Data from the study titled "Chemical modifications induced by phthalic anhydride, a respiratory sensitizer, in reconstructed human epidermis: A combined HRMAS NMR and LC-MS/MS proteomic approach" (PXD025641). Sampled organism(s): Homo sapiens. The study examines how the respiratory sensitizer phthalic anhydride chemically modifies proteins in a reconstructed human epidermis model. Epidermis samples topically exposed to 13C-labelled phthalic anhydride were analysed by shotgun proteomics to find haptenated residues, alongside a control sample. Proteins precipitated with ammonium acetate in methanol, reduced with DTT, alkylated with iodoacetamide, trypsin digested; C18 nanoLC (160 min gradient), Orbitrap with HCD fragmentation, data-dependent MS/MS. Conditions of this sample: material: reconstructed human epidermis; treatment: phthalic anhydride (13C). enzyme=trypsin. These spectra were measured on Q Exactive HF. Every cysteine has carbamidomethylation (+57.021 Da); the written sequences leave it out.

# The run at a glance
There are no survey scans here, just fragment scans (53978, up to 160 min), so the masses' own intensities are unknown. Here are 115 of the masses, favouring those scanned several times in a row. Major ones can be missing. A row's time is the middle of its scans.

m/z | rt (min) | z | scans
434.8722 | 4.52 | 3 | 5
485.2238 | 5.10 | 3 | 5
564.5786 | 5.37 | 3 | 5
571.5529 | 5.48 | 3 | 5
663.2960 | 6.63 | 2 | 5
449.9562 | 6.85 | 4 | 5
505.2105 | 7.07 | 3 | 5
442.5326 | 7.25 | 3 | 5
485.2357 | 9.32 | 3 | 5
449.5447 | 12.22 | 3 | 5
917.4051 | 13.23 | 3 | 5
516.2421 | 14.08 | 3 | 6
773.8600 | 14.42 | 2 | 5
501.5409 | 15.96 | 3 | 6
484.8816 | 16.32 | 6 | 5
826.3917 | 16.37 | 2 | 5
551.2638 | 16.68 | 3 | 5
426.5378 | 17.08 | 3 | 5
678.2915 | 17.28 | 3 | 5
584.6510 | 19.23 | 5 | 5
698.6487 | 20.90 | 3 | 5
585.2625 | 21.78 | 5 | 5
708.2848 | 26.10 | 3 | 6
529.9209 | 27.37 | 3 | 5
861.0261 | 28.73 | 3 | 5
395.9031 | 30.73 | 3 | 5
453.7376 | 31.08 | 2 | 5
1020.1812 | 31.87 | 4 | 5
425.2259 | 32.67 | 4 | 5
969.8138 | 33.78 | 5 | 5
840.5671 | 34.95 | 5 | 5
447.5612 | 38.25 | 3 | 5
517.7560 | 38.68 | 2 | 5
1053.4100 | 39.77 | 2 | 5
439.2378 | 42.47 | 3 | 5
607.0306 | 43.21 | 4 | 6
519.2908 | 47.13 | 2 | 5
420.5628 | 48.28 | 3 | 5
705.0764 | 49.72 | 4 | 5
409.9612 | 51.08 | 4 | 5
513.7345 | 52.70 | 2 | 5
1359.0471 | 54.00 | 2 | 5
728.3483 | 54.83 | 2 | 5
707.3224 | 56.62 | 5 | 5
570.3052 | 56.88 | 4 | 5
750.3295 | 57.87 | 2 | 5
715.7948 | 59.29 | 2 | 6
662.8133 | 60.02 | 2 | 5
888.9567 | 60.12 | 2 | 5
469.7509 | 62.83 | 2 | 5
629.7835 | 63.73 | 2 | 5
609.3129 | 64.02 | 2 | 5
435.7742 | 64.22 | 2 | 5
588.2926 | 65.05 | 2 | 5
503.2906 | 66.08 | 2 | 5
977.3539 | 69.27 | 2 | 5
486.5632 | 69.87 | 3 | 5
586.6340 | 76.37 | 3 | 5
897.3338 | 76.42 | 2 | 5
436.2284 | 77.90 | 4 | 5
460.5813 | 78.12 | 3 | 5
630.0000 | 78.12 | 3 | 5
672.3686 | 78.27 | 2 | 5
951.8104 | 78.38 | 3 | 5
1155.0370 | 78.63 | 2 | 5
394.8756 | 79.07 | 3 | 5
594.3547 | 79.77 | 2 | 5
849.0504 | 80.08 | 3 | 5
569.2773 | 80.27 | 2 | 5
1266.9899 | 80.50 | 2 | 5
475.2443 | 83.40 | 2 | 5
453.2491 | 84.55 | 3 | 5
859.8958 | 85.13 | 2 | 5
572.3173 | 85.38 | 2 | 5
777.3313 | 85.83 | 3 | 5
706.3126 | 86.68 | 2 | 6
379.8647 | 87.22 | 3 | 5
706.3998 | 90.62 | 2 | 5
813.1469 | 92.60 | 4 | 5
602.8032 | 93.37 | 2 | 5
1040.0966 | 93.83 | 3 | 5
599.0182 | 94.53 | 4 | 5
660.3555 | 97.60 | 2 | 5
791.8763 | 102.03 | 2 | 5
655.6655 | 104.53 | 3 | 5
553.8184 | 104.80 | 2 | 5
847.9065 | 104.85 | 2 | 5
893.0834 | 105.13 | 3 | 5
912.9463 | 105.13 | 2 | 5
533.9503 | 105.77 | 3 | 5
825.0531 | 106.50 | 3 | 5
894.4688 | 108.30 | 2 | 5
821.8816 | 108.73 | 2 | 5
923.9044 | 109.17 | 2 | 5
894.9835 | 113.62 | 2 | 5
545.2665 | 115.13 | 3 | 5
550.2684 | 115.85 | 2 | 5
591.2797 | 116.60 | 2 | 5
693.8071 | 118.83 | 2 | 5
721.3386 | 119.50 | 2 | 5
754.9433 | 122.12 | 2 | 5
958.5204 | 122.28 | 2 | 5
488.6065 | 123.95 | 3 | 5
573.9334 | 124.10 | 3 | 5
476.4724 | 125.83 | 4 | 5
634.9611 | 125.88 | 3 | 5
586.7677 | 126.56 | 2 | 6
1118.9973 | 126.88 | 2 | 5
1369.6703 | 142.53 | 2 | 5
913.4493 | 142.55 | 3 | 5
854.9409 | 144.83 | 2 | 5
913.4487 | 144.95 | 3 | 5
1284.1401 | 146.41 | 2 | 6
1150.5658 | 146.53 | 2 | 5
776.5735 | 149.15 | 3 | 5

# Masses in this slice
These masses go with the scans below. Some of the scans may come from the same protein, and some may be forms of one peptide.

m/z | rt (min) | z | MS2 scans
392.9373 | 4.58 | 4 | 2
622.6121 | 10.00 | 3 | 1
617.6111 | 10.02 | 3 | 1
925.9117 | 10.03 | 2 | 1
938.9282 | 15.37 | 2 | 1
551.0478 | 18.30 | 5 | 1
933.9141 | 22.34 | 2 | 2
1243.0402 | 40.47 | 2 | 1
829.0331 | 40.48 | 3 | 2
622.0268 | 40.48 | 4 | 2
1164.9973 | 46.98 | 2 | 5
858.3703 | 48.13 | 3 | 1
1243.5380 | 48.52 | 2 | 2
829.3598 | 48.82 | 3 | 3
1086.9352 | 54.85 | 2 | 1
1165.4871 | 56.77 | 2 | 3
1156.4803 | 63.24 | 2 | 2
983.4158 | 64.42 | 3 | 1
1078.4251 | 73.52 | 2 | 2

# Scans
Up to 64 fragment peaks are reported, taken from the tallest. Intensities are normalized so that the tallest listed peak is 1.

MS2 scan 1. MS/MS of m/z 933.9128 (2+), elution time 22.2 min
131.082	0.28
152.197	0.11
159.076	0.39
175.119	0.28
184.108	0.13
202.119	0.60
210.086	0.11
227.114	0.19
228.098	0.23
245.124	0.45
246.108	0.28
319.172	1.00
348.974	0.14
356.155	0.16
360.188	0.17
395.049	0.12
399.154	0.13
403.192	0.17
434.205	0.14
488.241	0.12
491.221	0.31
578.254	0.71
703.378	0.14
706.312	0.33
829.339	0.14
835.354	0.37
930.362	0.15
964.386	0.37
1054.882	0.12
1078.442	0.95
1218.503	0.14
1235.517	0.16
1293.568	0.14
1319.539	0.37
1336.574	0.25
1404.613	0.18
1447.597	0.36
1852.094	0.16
Assignment: SASRETRN(deam)EEQSGDGSR (fairly confident, 85%)
From: Filaggrin (FLG, P20930)
Peaks accounted for: a2 (131.082), b2 (159.076), y1 (175.119), b3-H2O (228.098), y2-NH3 (245.124), b3 (246.108), y3 (319.172), y5 (491.221), y6 (578.254), y7 (706.312), y8 (835.354), y11-NH3 (1218.503), y11 (1235.517), y12-NH3 (1319.539), y12 (1336.574), y13-H2O (1447.597)

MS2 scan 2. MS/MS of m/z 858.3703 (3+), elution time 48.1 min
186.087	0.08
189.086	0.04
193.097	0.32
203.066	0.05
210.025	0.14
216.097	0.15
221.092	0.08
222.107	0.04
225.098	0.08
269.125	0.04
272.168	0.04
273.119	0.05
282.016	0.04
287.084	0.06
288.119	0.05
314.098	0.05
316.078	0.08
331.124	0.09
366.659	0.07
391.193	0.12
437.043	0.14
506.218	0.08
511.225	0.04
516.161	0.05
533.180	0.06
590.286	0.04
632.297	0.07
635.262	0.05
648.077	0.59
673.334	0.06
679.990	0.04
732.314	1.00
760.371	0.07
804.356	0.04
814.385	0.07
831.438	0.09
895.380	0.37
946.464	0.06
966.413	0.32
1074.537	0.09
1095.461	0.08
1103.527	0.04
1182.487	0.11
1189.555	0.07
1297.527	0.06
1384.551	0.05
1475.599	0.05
Assignment: SR(cit)RQGSSVSQDSDSEAYPEDSER (tentative, 50%); alternatively SRR(cit)QGSSVSQDSDSEAYPEDSER (tentative, 45%)
The doubt is over which residue is modified.
From: Filaggrin (FLG, P20930)
Peaks accounted for under the best match: internal QG (186.087), internal DS (203.066), internal SQ (216.097), internal QGS (273.119), internal SEA (288.119), internal SQD (331.124), y6^2+ (366.659), y3 (391.193), y4 (506.218), y5 (635.262), b6 (673.334), y6 (732.314), b7 (760.371), b15^2+ (804.356), y7 (895.380), b9 (946.464), y8 (966.413), b10 (1074.537), y9 (1095.461), y10 (1182.487), b11 (1189.555), y11 (1297.527), y12 (1384.551)

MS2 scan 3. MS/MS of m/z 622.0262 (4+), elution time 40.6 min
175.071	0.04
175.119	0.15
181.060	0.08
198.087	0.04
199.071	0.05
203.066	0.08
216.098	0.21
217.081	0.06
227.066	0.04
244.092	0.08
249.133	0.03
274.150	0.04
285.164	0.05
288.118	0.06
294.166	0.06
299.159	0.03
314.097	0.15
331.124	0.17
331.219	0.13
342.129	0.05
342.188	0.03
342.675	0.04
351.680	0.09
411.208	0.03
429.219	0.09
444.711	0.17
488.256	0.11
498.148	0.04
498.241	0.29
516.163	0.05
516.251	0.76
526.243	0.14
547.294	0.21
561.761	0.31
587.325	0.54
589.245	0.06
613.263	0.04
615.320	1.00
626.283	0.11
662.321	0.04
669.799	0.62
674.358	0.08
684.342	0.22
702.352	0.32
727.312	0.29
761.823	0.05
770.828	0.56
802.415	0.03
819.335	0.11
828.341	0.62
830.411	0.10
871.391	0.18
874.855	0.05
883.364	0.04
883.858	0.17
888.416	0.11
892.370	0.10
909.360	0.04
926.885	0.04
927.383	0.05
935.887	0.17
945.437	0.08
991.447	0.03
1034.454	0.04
Assignment: RQGSSVSQDSDSEAYPEDSERR (confident, 99%)
From: Filaggrin (FLG, P20930)
Peaks accounted for: internal SS (175.071), y1 (175.119), internal SQ-H2O (198.087), internal SE-H2O (199.071), internal DS (203.066), internal SQ (216.098), internal SE (217.081), internal QD (244.092), y4^2+ (274.150), b2 (285.164), internal SEA (288.118), b6-H2O^2+ (299.159), internal SQD (331.124), y2 (331.219), internal PED (342.129), b3 (342.188), b7-H2O^2+ (342.675), b7^2+ (351.680), b4-H2O (411.208), b4 (429.219), y7^2+ (444.711), a5 (488.256), b5-H2O (498.241), b5 (516.251), y8^2+ (526.243), y4 (547.294), y9^2+ (561.761), a6 (587.325), b6 (615.320), y10^2+ (626.283), y5 (662.321), y11^2+ (669.799), a7 (674.358), b7-H2O (684.342), b7 (702.352), y12^2+ (727.312), y13-H2O^2+ (761.823), y13^2+ (770.828), a8 (802.415), y14-H2O^2+ (819.335), y14^2+ (828.341), b8 (830.411), y7-NH3 (871.391), y15-H2O^2+ (883.364), y15-NH3^2+ (883.858), y7 (888.416), y15^2+ (892.370), y16-H2O^2+ (926.885), y16-H2O^2+ isotope (927.383), y16^2+ (935.887), b9 (945.437), y8-NH3 (1034.454)

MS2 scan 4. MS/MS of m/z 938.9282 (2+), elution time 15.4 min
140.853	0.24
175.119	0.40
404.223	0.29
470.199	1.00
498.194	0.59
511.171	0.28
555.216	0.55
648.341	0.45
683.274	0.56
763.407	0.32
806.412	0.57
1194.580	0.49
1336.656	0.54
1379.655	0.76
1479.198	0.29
Assignment: SDASHGQ(deam)SGSRSASRETR (tentative, 55%); alternatively SDASHGQSGSRSASRETR at M+1 (doubtful, 5%)
The extra dalton could be deamidation or an isotope peak.
From: Filaggrin (FLG, P20930), if the peptide is right
Peaks accounted for under the best match: y1 (175.119), a5 (470.199), b5 (498.194), b6 (555.216), y5 (648.341), y7 (806.412), y13 (1379.655)

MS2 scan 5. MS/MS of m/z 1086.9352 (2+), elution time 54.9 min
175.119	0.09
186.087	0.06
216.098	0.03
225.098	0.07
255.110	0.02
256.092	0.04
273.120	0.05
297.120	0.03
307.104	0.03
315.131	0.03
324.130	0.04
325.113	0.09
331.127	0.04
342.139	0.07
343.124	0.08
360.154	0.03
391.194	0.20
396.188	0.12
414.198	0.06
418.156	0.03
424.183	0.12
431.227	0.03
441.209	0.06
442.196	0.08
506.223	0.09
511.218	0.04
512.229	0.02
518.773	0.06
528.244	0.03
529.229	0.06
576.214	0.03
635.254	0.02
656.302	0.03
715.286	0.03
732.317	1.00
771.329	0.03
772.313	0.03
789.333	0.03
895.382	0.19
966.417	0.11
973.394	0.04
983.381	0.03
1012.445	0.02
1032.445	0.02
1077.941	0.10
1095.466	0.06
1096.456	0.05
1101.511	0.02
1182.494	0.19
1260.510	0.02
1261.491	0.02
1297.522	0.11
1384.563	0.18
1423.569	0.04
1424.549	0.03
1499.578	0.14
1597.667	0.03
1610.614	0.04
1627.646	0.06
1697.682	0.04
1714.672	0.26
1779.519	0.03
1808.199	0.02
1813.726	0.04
Assignment: QGSSVSQDSDSEAYPEDSER (fairly confident, 90%)
From: Filaggrin (FLG, P20930)
Peaks accounted for: y1 (175.119), b2 (186.087), internal SQ (216.098), b3-H2O (255.110), b3-NH3 (256.092), b3 (273.120), internal SQD (331.127), b4-H2O (342.139), b4-NH3 (343.124), b4 (360.154), y3 (391.194), internal SQDS (418.156), b5-H2O (441.209), b5-NH3 (442.196), y4 (506.223), b6-H2O (528.244), b6-NH3 (529.229), b7-H2O (656.302), y6-NH3 (715.286), y6 (732.317), b8-H2O (771.329), b8-NH3 (772.313), b8 (789.333), y7 (895.382), y8 (966.417), b10-H2O (973.394), precursor-H2O^2+ (1077.941), y9 (1095.466), y10 (1182.494), b13-H2O (1260.510), b13-NH3 (1261.491), y11 (1297.522), y12 (1384.563), b14-H2O (1423.569), b14-NH3 (1424.549), y13 (1499.578), y14-NH3 (1610.614), y14 (1627.646), y15 (1714.672), y16 (1813.726)

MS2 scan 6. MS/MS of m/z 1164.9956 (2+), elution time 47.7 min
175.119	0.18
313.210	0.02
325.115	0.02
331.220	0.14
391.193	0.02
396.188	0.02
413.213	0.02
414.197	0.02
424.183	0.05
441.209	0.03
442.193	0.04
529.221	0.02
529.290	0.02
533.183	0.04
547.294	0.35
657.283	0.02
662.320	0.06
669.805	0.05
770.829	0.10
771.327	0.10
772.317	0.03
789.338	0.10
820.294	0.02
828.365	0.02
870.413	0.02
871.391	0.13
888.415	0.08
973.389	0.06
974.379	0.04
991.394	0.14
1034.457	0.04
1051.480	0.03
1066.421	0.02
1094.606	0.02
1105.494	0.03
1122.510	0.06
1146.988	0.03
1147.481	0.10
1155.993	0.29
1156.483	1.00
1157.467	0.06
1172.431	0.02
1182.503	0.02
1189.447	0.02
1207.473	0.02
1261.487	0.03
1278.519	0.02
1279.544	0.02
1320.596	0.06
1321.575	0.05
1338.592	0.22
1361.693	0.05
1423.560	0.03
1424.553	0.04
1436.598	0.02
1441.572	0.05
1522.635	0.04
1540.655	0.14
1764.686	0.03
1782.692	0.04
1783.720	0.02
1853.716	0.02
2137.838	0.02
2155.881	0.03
Against scan 3, the neutral mass is about 156.10 Da lighter. The peaks in common include scan 3's y1, y2, y4, y5, y7, y11^2+ and y13^2+. Shifted by that mass: that scan's b9 to 789.338 (b8 here).
Assignment: QGSSVSQDSDSEAYPEDSERR (confident, 99%)
From: Filaggrin (FLG, P20930)
Peaks accounted for: y1 (175.119), y2-H2O (313.210), y2 (331.220), b5-H2O (441.209), b5-NH3 (442.193), b6-NH3 (529.221), y4 (547.294), b7-NH3 (657.283), y5 (662.320), y11^2+ (669.805), y13^2+ (770.829), b8-H2O (771.327), b8-NH3 (772.317), b8 (789.338), y7-H2O (870.413), y7-NH3 (871.391), y7 (888.415), b10-H2O (973.389), b10 (991.394), y8-NH3 (1034.457), y8 (1051.480), y9-NH3 (1105.494), y9 (1122.510), precursor-H2O^2+ (1155.993), precursor-NH3^2+ (1156.483), b12 (1207.473), b13-NH3 (1261.487), b13 (1278.519), y11-NH3 (1321.575), y11 (1338.592), b14-H2O (1423.560), b14-NH3 (1424.553), y12-NH3 (1436.598), b14 (1441.572), y13-H2O (1522.635), y13 (1540.655), b17-H2O (1764.686), b17 (1782.692), y15 (1783.720), b20-NH3 (2137.838)

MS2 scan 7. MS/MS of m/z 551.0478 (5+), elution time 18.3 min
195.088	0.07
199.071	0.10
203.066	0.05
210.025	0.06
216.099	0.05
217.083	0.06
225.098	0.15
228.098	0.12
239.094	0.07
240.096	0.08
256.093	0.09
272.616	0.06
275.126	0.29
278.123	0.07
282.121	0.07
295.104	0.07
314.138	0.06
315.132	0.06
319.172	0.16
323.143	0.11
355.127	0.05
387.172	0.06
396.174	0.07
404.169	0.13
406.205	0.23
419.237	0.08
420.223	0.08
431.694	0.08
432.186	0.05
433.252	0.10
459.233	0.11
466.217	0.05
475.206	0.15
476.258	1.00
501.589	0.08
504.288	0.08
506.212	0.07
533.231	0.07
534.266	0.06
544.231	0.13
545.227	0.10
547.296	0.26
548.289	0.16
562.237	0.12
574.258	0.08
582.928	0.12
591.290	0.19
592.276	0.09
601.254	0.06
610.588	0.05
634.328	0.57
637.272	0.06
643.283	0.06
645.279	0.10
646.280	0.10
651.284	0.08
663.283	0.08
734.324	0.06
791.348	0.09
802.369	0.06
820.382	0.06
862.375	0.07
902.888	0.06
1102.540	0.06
Assignment: HHEASTQADSSRHSQSGQGESAGSR(cit)R (leaning, 75%); alternatively HHEASTQADSSRHSQSGQGESAGSRR(cit) (doubtful, 10%)
The doubt is over which residue is modified.
From: Filaggrin (FLG, P20930)
Peaks accounted for under the best match: internal ES-H2O (199.071), internal DS (203.066), internal SQ (216.099), internal ES (217.083), internal HS (225.098), b5-H2O^2+ (272.616), b2 (275.126), internal QAD (315.132), b6-H2O^2+ (323.143), b7-H2O^2+ (387.172), b7^2+ (396.174), b3 (404.169), y3 (419.237), b8^2+ (431.694), y4-NH3 (459.233), y9-NH3^2+ (466.217), b4 (475.206), y4 (476.258), b5-H2O (544.231), y5 (547.296), b5 (562.237), b16^3+ (582.928), y17^3+ (592.276), y6 (634.328), b6-H2O (645.279), b6 (663.283), b7 (791.348), b8 (862.375)

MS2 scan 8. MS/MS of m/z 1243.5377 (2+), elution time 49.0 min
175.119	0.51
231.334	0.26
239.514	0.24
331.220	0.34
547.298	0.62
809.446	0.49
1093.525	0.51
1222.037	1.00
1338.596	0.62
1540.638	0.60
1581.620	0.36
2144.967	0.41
Assignment: RQ(deam)GSSVSQDSDSEAYPEDSERR (doubtful, 25%); alternatively RQGSSVSQ(deam)DSDSEAYPEDSERR (doubtful, 20%); alternatively RQGSSVSQDSDSEAYPEDSERR at M+1 (doubtful, 15%)
The extra dalton could be deamidation or an isotope peak.
From: Filaggrin (FLG, P20930), if the peptide is right
Peaks accounted for under the best match: y1 (175.119), y2 (331.220), y4 (547.298), y11 (1338.596), b15-NH3 (1581.620)

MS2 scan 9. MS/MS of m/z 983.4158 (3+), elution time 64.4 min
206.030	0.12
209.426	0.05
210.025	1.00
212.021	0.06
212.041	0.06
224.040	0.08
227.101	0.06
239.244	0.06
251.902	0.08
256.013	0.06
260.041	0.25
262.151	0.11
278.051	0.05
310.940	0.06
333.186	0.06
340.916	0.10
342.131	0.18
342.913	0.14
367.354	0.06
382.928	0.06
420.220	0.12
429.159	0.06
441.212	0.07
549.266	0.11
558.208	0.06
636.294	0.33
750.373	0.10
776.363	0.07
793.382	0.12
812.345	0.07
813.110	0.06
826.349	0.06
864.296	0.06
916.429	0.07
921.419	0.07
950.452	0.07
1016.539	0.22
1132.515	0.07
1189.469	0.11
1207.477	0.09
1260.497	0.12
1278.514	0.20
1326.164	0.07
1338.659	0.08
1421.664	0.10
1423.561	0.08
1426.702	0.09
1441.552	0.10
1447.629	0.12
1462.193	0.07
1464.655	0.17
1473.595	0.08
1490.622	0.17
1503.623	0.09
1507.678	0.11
Assignment: QGSSVSQDSDSEAYPEDSERRSESASR at M+2 (fairly confident, 90%)
From: Filaggrin (FLG, P20930)
Peaks accounted for: y2 (262.151), y3 (333.186), internal PED (342.131), y4 (420.220), internal PEDS (429.159), b5-H2O (441.212), y5 (549.266), internal PEDSE (558.208), y6 (636.294), b12-H2O (1189.469), b12 (1207.477), b13-H2O (1260.497), b13 (1278.514), b14-H2O (1423.561), b14 (1441.552)

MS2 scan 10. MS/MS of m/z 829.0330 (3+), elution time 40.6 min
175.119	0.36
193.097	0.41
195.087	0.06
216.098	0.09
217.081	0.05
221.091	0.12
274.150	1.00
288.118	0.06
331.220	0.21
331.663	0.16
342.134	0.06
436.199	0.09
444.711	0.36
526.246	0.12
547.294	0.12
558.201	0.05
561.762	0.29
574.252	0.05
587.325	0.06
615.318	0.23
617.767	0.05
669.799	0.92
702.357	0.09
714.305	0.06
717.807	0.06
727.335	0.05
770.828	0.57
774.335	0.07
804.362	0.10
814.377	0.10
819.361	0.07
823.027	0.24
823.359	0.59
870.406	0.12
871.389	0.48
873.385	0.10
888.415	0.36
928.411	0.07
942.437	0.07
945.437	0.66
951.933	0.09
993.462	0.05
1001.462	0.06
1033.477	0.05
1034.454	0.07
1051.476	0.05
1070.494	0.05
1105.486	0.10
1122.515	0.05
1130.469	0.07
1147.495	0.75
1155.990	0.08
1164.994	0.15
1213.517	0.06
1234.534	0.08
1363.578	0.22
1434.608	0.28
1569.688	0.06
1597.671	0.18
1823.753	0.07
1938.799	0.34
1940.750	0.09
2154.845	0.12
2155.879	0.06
Same neutral mass as scan 3, at another charge and at about the same time. Recurring here: scan 3's y4, y4^2+, y7, y7^2+, y8^2+, y9^2+, y11^2+ and y13^2+.
Assignment: RQGSSVSQDSDSEAYPEDSERR (confident, 99%)
From: Filaggrin (FLG, P20930)
Peaks accounted for: y1 (175.119), internal SQ (216.098), internal SE (217.081), y4^2+ (274.150), internal SEA (288.118), y2 (331.220), y5^2+ (331.663), y7-NH3^2+ (436.199), y7^2+ (444.711), y8^2+ (526.246), y4 (547.294), internal PEDSE (558.201), y9^2+ (561.762), b11^2+ (574.252), a6 (587.325), b6 (615.318), b12^2+ (617.767), y11^2+ (669.799), b7 (702.357), internal PEDSER (714.305), b14^2+ (717.807), y13^2+ (770.828), y6-NH3 (774.335), precursor-H2O^3+ (823.027), precursor-NH3^3+ (823.359), y7-H2O (870.406), y7-NH3 (871.389), y7 (888.415), b9-NH3 (928.411), b9 (945.437), y8-H2O (1033.477), y8-NH3 (1034.454), y8 (1051.476), y9-NH3 (1105.486), y9 (1122.515), b11-NH3 (1130.469), b11 (1147.495), b21^2+ (1155.990), y21^2+ (1164.994), b12 (1234.534), b13 (1363.578), b14 (1434.608), b15 (1597.671), b17 (1823.753), b18 (1938.799)

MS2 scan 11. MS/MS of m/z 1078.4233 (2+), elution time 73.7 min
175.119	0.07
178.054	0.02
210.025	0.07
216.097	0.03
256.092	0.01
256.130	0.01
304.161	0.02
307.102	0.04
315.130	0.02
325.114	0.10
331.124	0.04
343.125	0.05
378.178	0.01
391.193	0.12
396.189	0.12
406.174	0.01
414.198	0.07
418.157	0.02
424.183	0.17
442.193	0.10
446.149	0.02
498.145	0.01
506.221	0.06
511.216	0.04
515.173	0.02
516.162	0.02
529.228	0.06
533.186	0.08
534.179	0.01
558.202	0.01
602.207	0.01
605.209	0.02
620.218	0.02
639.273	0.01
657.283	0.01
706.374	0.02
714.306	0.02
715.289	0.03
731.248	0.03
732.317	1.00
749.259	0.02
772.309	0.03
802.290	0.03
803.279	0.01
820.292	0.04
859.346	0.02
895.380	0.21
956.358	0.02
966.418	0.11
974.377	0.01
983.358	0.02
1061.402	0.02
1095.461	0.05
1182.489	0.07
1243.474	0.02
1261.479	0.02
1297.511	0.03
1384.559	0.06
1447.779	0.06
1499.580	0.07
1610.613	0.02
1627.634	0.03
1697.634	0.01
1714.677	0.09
Compared with scan 5, the neutral mass is about 17.02 Da lighter. The peaks in common include scan 5's y8, y9, y10, y11, y12, y13, y14 and y15. Shifted by that mass: that scan's b3 to 256.092, b4 to 343.125, b8 to 772.309.
Assignment: (pyro)-QGSSVSQDSDSEAYPEDSER (fairly confident, 90%)
From: Filaggrin (FLG, P20930)
Peaks accounted for: y1 (175.119), internal SQ (216.097), b3 (256.092), y2 (304.161), a4 (315.130), b4-H2O (325.114), internal SQD (331.124), b4 (343.125), y3 (391.193), a5 (414.198), internal SQDS (418.157), b5-H2O (424.183), b5 (442.193), internal QDSD (446.149), y4 (506.221), b6-H2O (511.216), b6 (529.228), internal PEDSE (558.202), b7-H2O (639.273), b7 (657.283), y6-H2O (714.306), y6-NH3 (715.289), y6 (732.317), b8 (772.309), b9 (859.346), y7 (895.380), b10-H2O (956.358), y8 (966.418), b10 (974.377), b11 (1061.402), y9 (1095.461), y10 (1182.489), b13-H2O (1243.474), b13 (1261.479), y11 (1297.511), y12 (1384.559), y13 (1499.580), y14-NH3 (1610.613), y14 (1627.634), y15-NH3 (1697.634), y15 (1714.677)

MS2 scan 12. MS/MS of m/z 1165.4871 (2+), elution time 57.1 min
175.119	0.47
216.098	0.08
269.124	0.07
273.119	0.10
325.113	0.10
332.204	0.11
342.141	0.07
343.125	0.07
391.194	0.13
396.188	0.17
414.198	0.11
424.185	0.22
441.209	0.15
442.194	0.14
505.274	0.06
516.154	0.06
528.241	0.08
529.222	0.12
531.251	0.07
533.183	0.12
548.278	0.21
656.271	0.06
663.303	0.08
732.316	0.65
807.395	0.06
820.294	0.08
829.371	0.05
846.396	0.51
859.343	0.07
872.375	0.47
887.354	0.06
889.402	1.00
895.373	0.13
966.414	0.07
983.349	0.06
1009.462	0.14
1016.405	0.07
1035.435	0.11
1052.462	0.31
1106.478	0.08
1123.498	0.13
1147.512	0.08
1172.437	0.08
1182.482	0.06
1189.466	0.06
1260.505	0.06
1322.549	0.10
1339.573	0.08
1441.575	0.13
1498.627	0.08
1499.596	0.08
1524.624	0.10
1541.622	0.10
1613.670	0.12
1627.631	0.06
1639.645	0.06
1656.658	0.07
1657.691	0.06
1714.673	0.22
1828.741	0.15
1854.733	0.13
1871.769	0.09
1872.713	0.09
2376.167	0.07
Assignment: QGSSVSQDSDSEAYPEDSER(cit)R (tentative, 50%); alternatively QGSSVSQDSDSEAYPEDSERR(cit) (tentative, 40%)
The doubt is over which residue is modified.
From: Filaggrin (FLG, P20930)
Peaks accounted for under the best match: y1 (175.119), internal SQ (216.098), b3 (273.119), y2 (332.204), b4-H2O (342.141), b4-NH3 (343.125), b5-H2O (441.209), b5-NH3 (442.194), b6-H2O (528.241), b6-NH3 (529.222), y4-NH3 (531.251), y4 (548.278), y5 (663.303), b9-NH3 (859.343), y7-NH3 (872.375), y7 (889.402), y8-NH3 (1035.435), y8 (1052.462), y9-NH3 (1106.478), y9 (1123.498), b12-H2O (1189.466), b13-H2O (1260.505), y11-NH3 (1322.549), y11 (1339.573), b14 (1441.575), y13 (1541.622), y14-NH3 (1639.645), y14 (1656.658), y16-NH3 (1854.733)

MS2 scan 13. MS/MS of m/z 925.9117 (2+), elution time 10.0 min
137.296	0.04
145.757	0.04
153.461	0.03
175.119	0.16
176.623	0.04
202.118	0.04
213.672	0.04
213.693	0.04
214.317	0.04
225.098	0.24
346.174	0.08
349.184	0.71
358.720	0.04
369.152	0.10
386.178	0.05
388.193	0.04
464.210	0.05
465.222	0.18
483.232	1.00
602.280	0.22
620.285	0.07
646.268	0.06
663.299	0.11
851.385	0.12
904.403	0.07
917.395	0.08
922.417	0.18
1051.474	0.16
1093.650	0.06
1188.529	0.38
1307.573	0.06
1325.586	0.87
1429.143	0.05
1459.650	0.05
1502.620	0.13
Assignment: HSGSR(cit)HHEASTQADSSR (fairly confident, 90%)
From: Filaggrin (FLG, P20930)
Peaks accounted for: y1 (175.119), b2 (225.098), y3 (349.184), b4 (369.152), y4 (464.210), b6-NH3 (646.268), b6 (663.299), y8 (851.385), precursor-NH3^2+ (917.395), y9 (922.417), y10 (1051.474), y12-H2O (1307.573), y12 (1325.586)

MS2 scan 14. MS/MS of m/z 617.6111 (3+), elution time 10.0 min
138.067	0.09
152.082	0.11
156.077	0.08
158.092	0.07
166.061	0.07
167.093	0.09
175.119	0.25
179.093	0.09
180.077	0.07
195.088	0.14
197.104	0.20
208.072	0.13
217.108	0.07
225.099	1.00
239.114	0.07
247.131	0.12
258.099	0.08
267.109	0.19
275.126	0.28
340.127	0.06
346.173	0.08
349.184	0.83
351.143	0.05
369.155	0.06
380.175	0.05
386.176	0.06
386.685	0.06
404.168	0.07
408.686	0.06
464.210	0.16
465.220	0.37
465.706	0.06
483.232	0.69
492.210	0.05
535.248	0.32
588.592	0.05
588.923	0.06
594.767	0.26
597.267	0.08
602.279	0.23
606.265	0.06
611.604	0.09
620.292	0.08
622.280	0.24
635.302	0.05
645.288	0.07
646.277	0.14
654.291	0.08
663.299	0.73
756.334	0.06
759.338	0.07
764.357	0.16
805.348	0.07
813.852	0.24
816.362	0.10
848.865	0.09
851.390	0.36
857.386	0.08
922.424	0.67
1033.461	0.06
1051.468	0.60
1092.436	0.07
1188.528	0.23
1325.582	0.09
The same neutral mass as scan 13, at another charge and at about the same time. Shared peaks include scan 13's b6, y1, y3, y4, y8, y9, y10 and y12.
Assignment: HSGSR(cit)HHEASTQADSSR (fairly confident, 90%)
From: Filaggrin (FLG, P20930)
Peaks accounted for: y1-NH3 (158.092), y1 (175.119), a2 (197.104), b2 (225.099), internal HE-CO (239.114), internal HH-CO (247.131), internal HE (267.109), internal HH (275.126), y3 (349.184), b4-H2O (351.143), b4 (369.155), internal HHE (404.168), y4 (464.210), b9-NH3^2+ (492.210), y5 (535.248), b11^2+ (594.767), precursor-H2O^3+ (611.604), a6 (635.302), b6-H2O (645.288), b6-NH3 (646.277), y12-H2O^2+ (654.291), b6 (663.299), y7 (764.357), y15-NH3^2+ (805.348), y16-NH3^2+ (848.865), y8 (851.390), y16^2+ (857.386), y9 (922.424), y10-H2O (1033.461), y10 (1051.468), b11 (1188.528), y12 (1325.582)

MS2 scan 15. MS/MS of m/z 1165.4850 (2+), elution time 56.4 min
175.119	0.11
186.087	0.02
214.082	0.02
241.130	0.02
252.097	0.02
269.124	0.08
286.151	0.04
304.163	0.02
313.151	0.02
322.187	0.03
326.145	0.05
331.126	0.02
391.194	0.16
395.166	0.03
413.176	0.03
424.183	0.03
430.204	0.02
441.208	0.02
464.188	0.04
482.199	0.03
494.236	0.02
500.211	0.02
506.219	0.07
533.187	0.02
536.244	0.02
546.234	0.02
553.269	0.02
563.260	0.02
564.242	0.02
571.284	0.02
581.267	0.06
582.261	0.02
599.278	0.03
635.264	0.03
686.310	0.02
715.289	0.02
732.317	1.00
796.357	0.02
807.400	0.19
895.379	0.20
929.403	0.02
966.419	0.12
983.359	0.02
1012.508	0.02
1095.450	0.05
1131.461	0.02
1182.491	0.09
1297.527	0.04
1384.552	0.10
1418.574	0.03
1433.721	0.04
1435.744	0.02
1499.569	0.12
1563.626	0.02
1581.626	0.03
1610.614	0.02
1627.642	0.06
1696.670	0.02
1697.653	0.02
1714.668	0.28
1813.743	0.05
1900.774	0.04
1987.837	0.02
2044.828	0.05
Against scan 5, the neutral mass is about 157.10 Da heavier. Shared peaks include scan 5's y9, y10, y11, y12, y13, y14, y15 and y16.
Assignment: R(cit)QGSSVSQDSDSEAYPEDSER (confident, 99%)
From: Filaggrin (FLG, P20930)
Peaks accounted for: y1 (175.119), internal QG (186.087), b2-NH3 (269.124), b2 (286.151), y2 (304.163), b3-NH3 (326.145), internal SQD (331.126), y3 (391.194), b4-NH3 (413.176), b4 (430.204), b5-NH3 (500.211), y4 (506.219), b6-NH3 (599.278), y5 (635.264), b7-NH3 (686.310), y6-NH3 (715.289), y6 (732.317), y7 (895.379), b9-NH3 (929.403), y8 (966.419), y9 (1095.450), b11-NH3 (1131.461), y10 (1182.491), y11 (1297.527), y12 (1384.552), b14-NH3 (1418.574), y13 (1499.569), b15-NH3 (1581.626), y14-NH3 (1610.614), y14 (1627.642), y15-H2O (1696.670), y15-NH3 (1697.653), y15 (1714.668), y16 (1813.743), y17 (1900.774), y19 (2044.828)

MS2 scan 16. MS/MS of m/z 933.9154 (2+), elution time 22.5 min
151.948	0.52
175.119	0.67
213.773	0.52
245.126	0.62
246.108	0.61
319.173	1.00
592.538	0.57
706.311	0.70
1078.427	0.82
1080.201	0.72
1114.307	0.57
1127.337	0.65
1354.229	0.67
Assignment: SASRETRNEEQSGDGSR at M+1 (tentative, 45%); alternatively SASRETRN(deam)EEQSGDGSR (doubtful, 30%)
The extra dalton could be deamidation or an isotope peak.
From: Filaggrin (FLG, P20930), if the peptide is right
Peaks accounted for under the best match: y1 (175.119), y2-NH3 (245.126), b3 (246.108), y3 (319.173), y7 (706.311), y10 (1078.427)

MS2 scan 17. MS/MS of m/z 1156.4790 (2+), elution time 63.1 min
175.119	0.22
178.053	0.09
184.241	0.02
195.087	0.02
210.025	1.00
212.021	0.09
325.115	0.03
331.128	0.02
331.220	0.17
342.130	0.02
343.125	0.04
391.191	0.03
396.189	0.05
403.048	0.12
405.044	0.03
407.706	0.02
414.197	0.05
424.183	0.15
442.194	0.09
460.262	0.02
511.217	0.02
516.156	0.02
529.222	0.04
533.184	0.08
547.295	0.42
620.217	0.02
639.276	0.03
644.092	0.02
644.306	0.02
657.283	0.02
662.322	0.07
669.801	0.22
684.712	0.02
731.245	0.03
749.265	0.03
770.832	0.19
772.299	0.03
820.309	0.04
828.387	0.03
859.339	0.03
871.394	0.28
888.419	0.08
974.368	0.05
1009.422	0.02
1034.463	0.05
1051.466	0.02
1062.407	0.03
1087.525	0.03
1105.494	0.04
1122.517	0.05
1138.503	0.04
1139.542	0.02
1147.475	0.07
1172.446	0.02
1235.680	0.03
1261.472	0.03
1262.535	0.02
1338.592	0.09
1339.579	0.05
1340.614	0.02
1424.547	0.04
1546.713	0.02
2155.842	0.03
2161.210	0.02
Relative to scan 6, this peptide measures about 17.03 Da lighter. The peaks in common include scan 6's y2, y4, y5, y7, y9, y11, y11^2+ and y13^2+. Moved by the same mass: scan 6's b10 to 974.368, b13 to 1261.472, b14 to 1424.547.
Assignment: (pyro)-QGSSVSQDSDSEAYPEDSERR (confident, 99%)
From: Filaggrin (FLG, P20930)
Peaks accounted for: y1 (175.119), b4-H2O (325.115), internal SQD (331.128), y2 (331.220), internal PED (342.130), b4 (343.125), a5 (414.197), b5-H2O (424.183), b5 (442.194), y3 (460.262), b6-H2O (511.217), b6 (529.222), y4 (547.295), b7-H2O (639.276), y5-H2O (644.306), b7 (657.283), y5 (662.322), y11^2+ (669.801), y13^2+ (770.832), b9 (859.339), y7-NH3 (871.394), y7 (888.419), b10 (974.368), y8-NH3 (1034.463), y9-NH3 (1105.494), y9 (1122.517), precursor-H2O^2+ (1147.475), b12-H2O (1172.446), b13 (1261.472), y11 (1338.592), b14 (1424.547)

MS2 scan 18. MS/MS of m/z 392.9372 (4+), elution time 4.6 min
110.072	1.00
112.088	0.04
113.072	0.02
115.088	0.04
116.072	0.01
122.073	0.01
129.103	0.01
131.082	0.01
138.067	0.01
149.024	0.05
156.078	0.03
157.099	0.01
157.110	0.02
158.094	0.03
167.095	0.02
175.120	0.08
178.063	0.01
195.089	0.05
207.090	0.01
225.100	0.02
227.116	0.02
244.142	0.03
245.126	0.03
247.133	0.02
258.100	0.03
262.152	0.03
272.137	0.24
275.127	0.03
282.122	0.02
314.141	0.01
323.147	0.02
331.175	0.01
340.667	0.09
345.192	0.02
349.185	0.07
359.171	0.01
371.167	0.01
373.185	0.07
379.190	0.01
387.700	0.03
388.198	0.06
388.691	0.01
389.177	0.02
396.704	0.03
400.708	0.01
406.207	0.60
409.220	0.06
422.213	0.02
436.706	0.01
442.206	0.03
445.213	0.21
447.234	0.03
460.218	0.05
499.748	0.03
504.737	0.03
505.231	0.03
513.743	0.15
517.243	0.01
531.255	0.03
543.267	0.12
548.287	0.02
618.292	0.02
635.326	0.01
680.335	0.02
Assignment: RSESASRN(deam)HHGSSR (fairly confident, 95%)
From: Filaggrin (FLG, P20930)
Peaks accounted for: Imm-H (110.072), Imm-R-NH3 (112.088), y1-H2O (157.110), y1-NH3 (158.094), internal HG-CO (167.095), y1 (175.120), internal HG (195.089), b2-NH3 (227.116), b2 (244.142), y2-NH3 (245.126), internal HH-CO (247.133), y2 (262.152), y5^2+ (272.137), internal HH (275.127), internal HGS (282.122), y3-H2O (331.175), y6^2+ (340.667), a3 (345.192), y3 (349.185), internal SRN(deam) (359.171), b3 (373.185), b7-NH3^2+ (379.190), b7^2+ (387.700), y4-H2O (388.198), y4-NH3 (389.177), y4 (406.207), b4-H2O (442.206), b8^2+ (445.213), b4 (460.218), b9-H2O^2+ (504.737), b9-NH3^2+ (505.231), b9^2+ (513.743), b5 (531.255), y5 (543.267), b6 (618.292)

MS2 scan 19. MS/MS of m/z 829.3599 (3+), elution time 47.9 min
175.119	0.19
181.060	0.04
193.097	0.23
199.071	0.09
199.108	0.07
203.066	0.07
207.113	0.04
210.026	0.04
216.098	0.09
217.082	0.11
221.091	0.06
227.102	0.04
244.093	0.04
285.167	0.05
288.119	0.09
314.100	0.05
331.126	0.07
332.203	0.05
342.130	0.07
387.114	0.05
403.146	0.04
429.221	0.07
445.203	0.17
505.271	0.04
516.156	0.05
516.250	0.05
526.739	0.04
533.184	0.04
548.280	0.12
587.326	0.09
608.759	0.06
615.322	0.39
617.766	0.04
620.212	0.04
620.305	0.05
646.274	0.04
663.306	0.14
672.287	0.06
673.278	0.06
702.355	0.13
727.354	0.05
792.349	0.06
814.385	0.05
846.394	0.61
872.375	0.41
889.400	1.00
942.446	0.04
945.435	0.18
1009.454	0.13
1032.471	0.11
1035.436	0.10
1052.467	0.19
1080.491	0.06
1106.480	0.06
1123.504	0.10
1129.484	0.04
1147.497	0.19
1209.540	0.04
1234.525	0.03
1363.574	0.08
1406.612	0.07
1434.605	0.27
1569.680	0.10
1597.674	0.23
Compared with scan 10, the neutral mass is about 0.98 Da heavier. Shared peaks include scan 10's b9, b11, b12, b12^2+, b13, b14, b15 and y1. Shifted by that mass, divided by the ion's charge: that scan's y2 to 332.203, y4 to 548.280, y7 to 889.400, y7^2+ to 445.203, y8 to 1052.467.
Assignment: RQGSSVSQDSDSEAYPEDSER(cit)R (leaning, 75%); alternatively RQGSSVSQDSDSEAYPEDSERR(cit) (doubtful, 15%)
The doubt is over which residue is modified.
From: Filaggrin (FLG, P20930)
Peaks accounted for under the best match: y1 (175.119), internal SE-H2O (199.071), internal PE-CO (199.108), internal DS (203.066), internal SQ (216.098), internal SE (217.082), internal PE (227.102), internal QD (244.093), b2 (285.167), internal SEA (288.119), internal SQD (331.126), y2 (332.203), internal PED (342.130), internal DSEA (403.146), b4 (429.221), y7^2+ (445.203), b5 (516.250), y8^2+ (526.739), y4 (548.280), a6 (587.326), b12-H2O^2+ (608.759), b6 (615.322), b12^2+ (617.766), y5-NH3 (646.274), y5 (663.306), b13-H2O^2+ (673.278), b7 (702.355), y6 (792.349), y7-NH3 (872.375), y7 (889.400), b9 (945.435), b10 (1032.471), y8-NH3 (1035.436), y8 (1052.467), y9-NH3 (1106.480), y9 (1123.504), b11-H2O (1129.484), b11 (1147.497), b12 (1234.525), b13 (1363.574), a14 (1406.612), b14 (1434.605), a15 (1569.680), b15 (1597.674)

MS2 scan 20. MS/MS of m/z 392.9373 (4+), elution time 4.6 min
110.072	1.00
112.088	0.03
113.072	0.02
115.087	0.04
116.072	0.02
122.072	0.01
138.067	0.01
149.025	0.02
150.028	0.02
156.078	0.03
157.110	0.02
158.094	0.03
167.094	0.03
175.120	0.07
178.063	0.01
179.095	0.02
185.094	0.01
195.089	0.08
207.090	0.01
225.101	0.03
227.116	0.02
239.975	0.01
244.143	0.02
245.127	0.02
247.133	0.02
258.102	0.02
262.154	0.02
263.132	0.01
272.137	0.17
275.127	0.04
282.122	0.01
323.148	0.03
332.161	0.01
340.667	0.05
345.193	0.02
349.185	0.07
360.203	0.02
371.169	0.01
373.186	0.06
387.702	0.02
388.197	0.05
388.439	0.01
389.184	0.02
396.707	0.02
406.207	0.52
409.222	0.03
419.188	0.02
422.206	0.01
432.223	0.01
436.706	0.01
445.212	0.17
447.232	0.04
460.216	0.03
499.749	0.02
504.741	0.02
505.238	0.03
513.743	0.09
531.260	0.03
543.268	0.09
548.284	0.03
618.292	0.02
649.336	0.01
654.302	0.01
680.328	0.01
Same precursor as scan 18 and at about the same time. The peaks in common include that scan's b9^2+, y1, y2, y3, y4, y5, y5^2+ and y6^2+.
Assignment: RSESASRN(deam)HHGSSR (fairly confident, 95%)
From: Filaggrin (FLG, P20930)
Peaks accounted for: Imm-H (110.072), Imm-R-NH3 (112.088), y1-H2O (157.110), y1-NH3 (158.094), internal HG-CO (167.094), y1 (175.120), internal HG (195.089), b2-NH3 (227.116), b2 (244.143), y2-NH3 (245.127), internal HH-CO (247.133), y2 (262.154), y5-H2O^2+ (263.132), y5^2+ (272.137), internal HH (275.127), internal HGS (282.122), y3-NH3 (332.161), y6^2+ (340.667), a3 (345.193), y3 (349.185), b3 (373.186), b7^2+ (387.702), y4-H2O (388.197), precursor-H2O^4+ (388.439), y4-NH3 (389.184), y4 (406.207), a4 (432.223), b8^2+ (445.212), b4 (460.216), b9-H2O^2+ (504.741), b9^2+ (513.743), b5 (531.260), y5 (543.268), b6 (618.292), b12^2+ (654.302), y6 (680.328)

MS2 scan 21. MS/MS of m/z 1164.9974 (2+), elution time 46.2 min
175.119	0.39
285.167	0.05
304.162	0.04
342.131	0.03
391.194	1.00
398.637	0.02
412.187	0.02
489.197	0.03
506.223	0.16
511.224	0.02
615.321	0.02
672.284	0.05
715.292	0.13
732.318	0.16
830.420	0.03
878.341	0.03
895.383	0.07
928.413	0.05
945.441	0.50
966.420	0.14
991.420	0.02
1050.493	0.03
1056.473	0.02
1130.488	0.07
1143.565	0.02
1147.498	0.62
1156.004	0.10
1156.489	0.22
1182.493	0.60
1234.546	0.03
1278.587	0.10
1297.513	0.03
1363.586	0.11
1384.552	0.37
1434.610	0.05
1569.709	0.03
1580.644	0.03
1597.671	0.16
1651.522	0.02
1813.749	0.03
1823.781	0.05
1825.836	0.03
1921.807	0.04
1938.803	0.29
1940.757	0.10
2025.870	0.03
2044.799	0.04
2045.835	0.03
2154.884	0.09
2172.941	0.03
Relative to scan 15, the neutral mass is about 0.98 Da lighter. Shared peaks include that scan's y6, y7, y8, y10, y11, y12, y16 and y19.
Assignment: RQGSSVSQDSDSEAYPEDSER (confident, 99%)
From: Filaggrin (FLG, P20930)
Peaks accounted for: y1 (175.119), b2 (285.167), y2 (304.162), internal PED (342.131), y3 (391.194), y4-NH3 (489.197), y4 (506.223), b6 (615.321), y6-NH3 (715.292), y6 (732.318), b8 (830.420), y7 (895.383), b9-NH3 (928.413), b9 (945.441), y8 (966.420), b11-NH3 (1130.488), b11 (1147.498), precursor-H2O^2+ (1156.004), precursor-NH3^2+ (1156.489), y10 (1182.493), b12 (1234.546), y11 (1297.513), b13 (1363.586), y12 (1384.552), b14 (1434.610), b15-NH3 (1580.644), b15 (1597.671), y16 (1813.749), b17 (1823.781), b18 (1938.803), y19 (2044.799), b20 (2154.884)

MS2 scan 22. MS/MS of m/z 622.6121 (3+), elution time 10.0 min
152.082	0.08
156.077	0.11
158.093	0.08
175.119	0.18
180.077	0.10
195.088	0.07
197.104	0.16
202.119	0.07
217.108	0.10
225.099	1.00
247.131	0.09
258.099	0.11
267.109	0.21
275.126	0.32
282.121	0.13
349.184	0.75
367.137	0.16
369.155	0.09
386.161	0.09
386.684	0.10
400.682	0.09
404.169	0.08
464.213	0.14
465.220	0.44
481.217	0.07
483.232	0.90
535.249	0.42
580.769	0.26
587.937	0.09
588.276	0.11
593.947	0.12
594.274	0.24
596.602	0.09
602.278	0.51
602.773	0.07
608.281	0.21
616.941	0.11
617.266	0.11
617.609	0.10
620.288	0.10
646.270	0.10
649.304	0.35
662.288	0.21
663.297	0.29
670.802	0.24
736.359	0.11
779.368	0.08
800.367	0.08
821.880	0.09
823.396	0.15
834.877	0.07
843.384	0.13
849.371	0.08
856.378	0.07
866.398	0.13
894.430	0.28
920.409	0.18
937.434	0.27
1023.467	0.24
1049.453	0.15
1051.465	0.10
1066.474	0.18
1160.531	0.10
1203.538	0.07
Assignment: HSGSRHH(ox)EASTQADSSR (tentative, 45%); alternatively HSGSRH(ox)HEASTQADSSR (doubtful, 25%)
The doubt is over which residue is modified.
From: Filaggrin (FLG, P20930), if the peptide is right
Peaks accounted for under the best match: y1-NH3 (158.093), y1 (175.119), a2 (197.104), b2 (225.099), b3 (282.121), y3 (349.184), b4 (369.155), y4 (464.213), y5 (535.249), y11^2+ (602.773), precursor-NH3^3+ (616.941), y6-NH3 (646.270), y12-H2O^2+ (662.288), y6 (663.297), y16-NH3^2+ (856.378), y10 (1051.465), b11 (1203.538)

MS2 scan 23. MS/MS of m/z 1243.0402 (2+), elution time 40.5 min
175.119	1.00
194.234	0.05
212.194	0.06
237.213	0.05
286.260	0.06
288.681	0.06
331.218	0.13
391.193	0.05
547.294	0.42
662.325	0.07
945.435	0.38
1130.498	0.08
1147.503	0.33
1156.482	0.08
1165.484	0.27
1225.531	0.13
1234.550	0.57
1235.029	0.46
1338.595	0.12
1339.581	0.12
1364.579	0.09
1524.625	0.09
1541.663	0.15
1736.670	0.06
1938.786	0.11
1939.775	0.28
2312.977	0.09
Same neutral mass as scan 3, at another charge and at about the same time. Recurring here: scan 3's b9, y1, y2, y4 and y5.
Assignment: RQGSSVSQDSDSEAYPEDSERR (fairly confident, 90%)
From: Filaggrin (FLG, P20930)
Peaks accounted for: y1 (175.119), y2 (331.218), y4 (547.294), y5 (662.325), b9 (945.435), b11 (1147.503), y21-NH3^2+ (1156.482), b12 (1234.550), y11 (1338.595), b18 (1938.786)

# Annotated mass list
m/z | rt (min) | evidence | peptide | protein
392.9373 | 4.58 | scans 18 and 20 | RSESASRN(deam)HHGSSR | FLG
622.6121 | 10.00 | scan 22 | HSGSRHH(ox)EASTQADSSR (only a guess) | FLG, if the peptide is right
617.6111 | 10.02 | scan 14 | HSGSR(cit)HHEASTQADSSR | FLG
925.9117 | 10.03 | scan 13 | HSGSR(cit)HHEASTQADSSR | FLG
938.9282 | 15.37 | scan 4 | SDASHGQ(deam)SGSRSASRETR (uncertain) | FLG, if the peptide is right
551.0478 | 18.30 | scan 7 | HHEASTQADSSRHSQSGQGESAGSR(cit)R (site uncertain) | FLG
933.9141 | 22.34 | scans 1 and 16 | SASRETRN(deam)EEQSGDGSR | FLG
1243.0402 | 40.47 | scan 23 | RQGSSVSQDSDSEAYPEDSERR | FLG
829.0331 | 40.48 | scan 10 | RQGSSVSQDSDSEAYPEDSERR | FLG
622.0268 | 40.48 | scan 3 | RQGSSVSQDSDSEAYPEDSERR | FLG
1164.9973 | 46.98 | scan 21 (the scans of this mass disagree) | RQGSSVSQDSDSEAYPEDSER | FLG
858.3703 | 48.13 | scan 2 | SR(cit)RQGSSVSQDSDSEAYPEDSER (site uncertain) | FLG
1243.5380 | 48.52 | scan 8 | RQ(deam)GSSVSQDSDSEAYPEDSERR (only a guess) | FLG, if the peptide is right
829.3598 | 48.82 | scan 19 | RQGSSVSQDSDSEAYPEDSER(cit)R (site uncertain) | FLG
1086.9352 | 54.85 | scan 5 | QGSSVSQDSDSEAYPEDSER | FLG
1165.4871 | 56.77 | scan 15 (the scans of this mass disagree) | R(cit)QGSSVSQDSDSEAYPEDSER | FLG
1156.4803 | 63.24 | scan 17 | (pyro)-QGSSVSQDSDSEAYPEDSERR | FLG
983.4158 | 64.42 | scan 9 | QGSSVSQDSDSEAYPEDSERRSESASR at M+2 | FLG
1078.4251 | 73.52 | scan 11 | (pyro)-QGSSVSQDSDSEAYPEDSER | FLG

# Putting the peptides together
- Scans 1, 2, 3, 5, 6, 7, 9, 10, 11, 12, 13, 14, 15, 17, 18, 19, 20, 21 and 23: 10 peptides of Filaggrin (FLG, P20930). These scans cover residues 3808-3892 of its 4061 residues. Scans 4, 8, 16 and 22 may belong here too.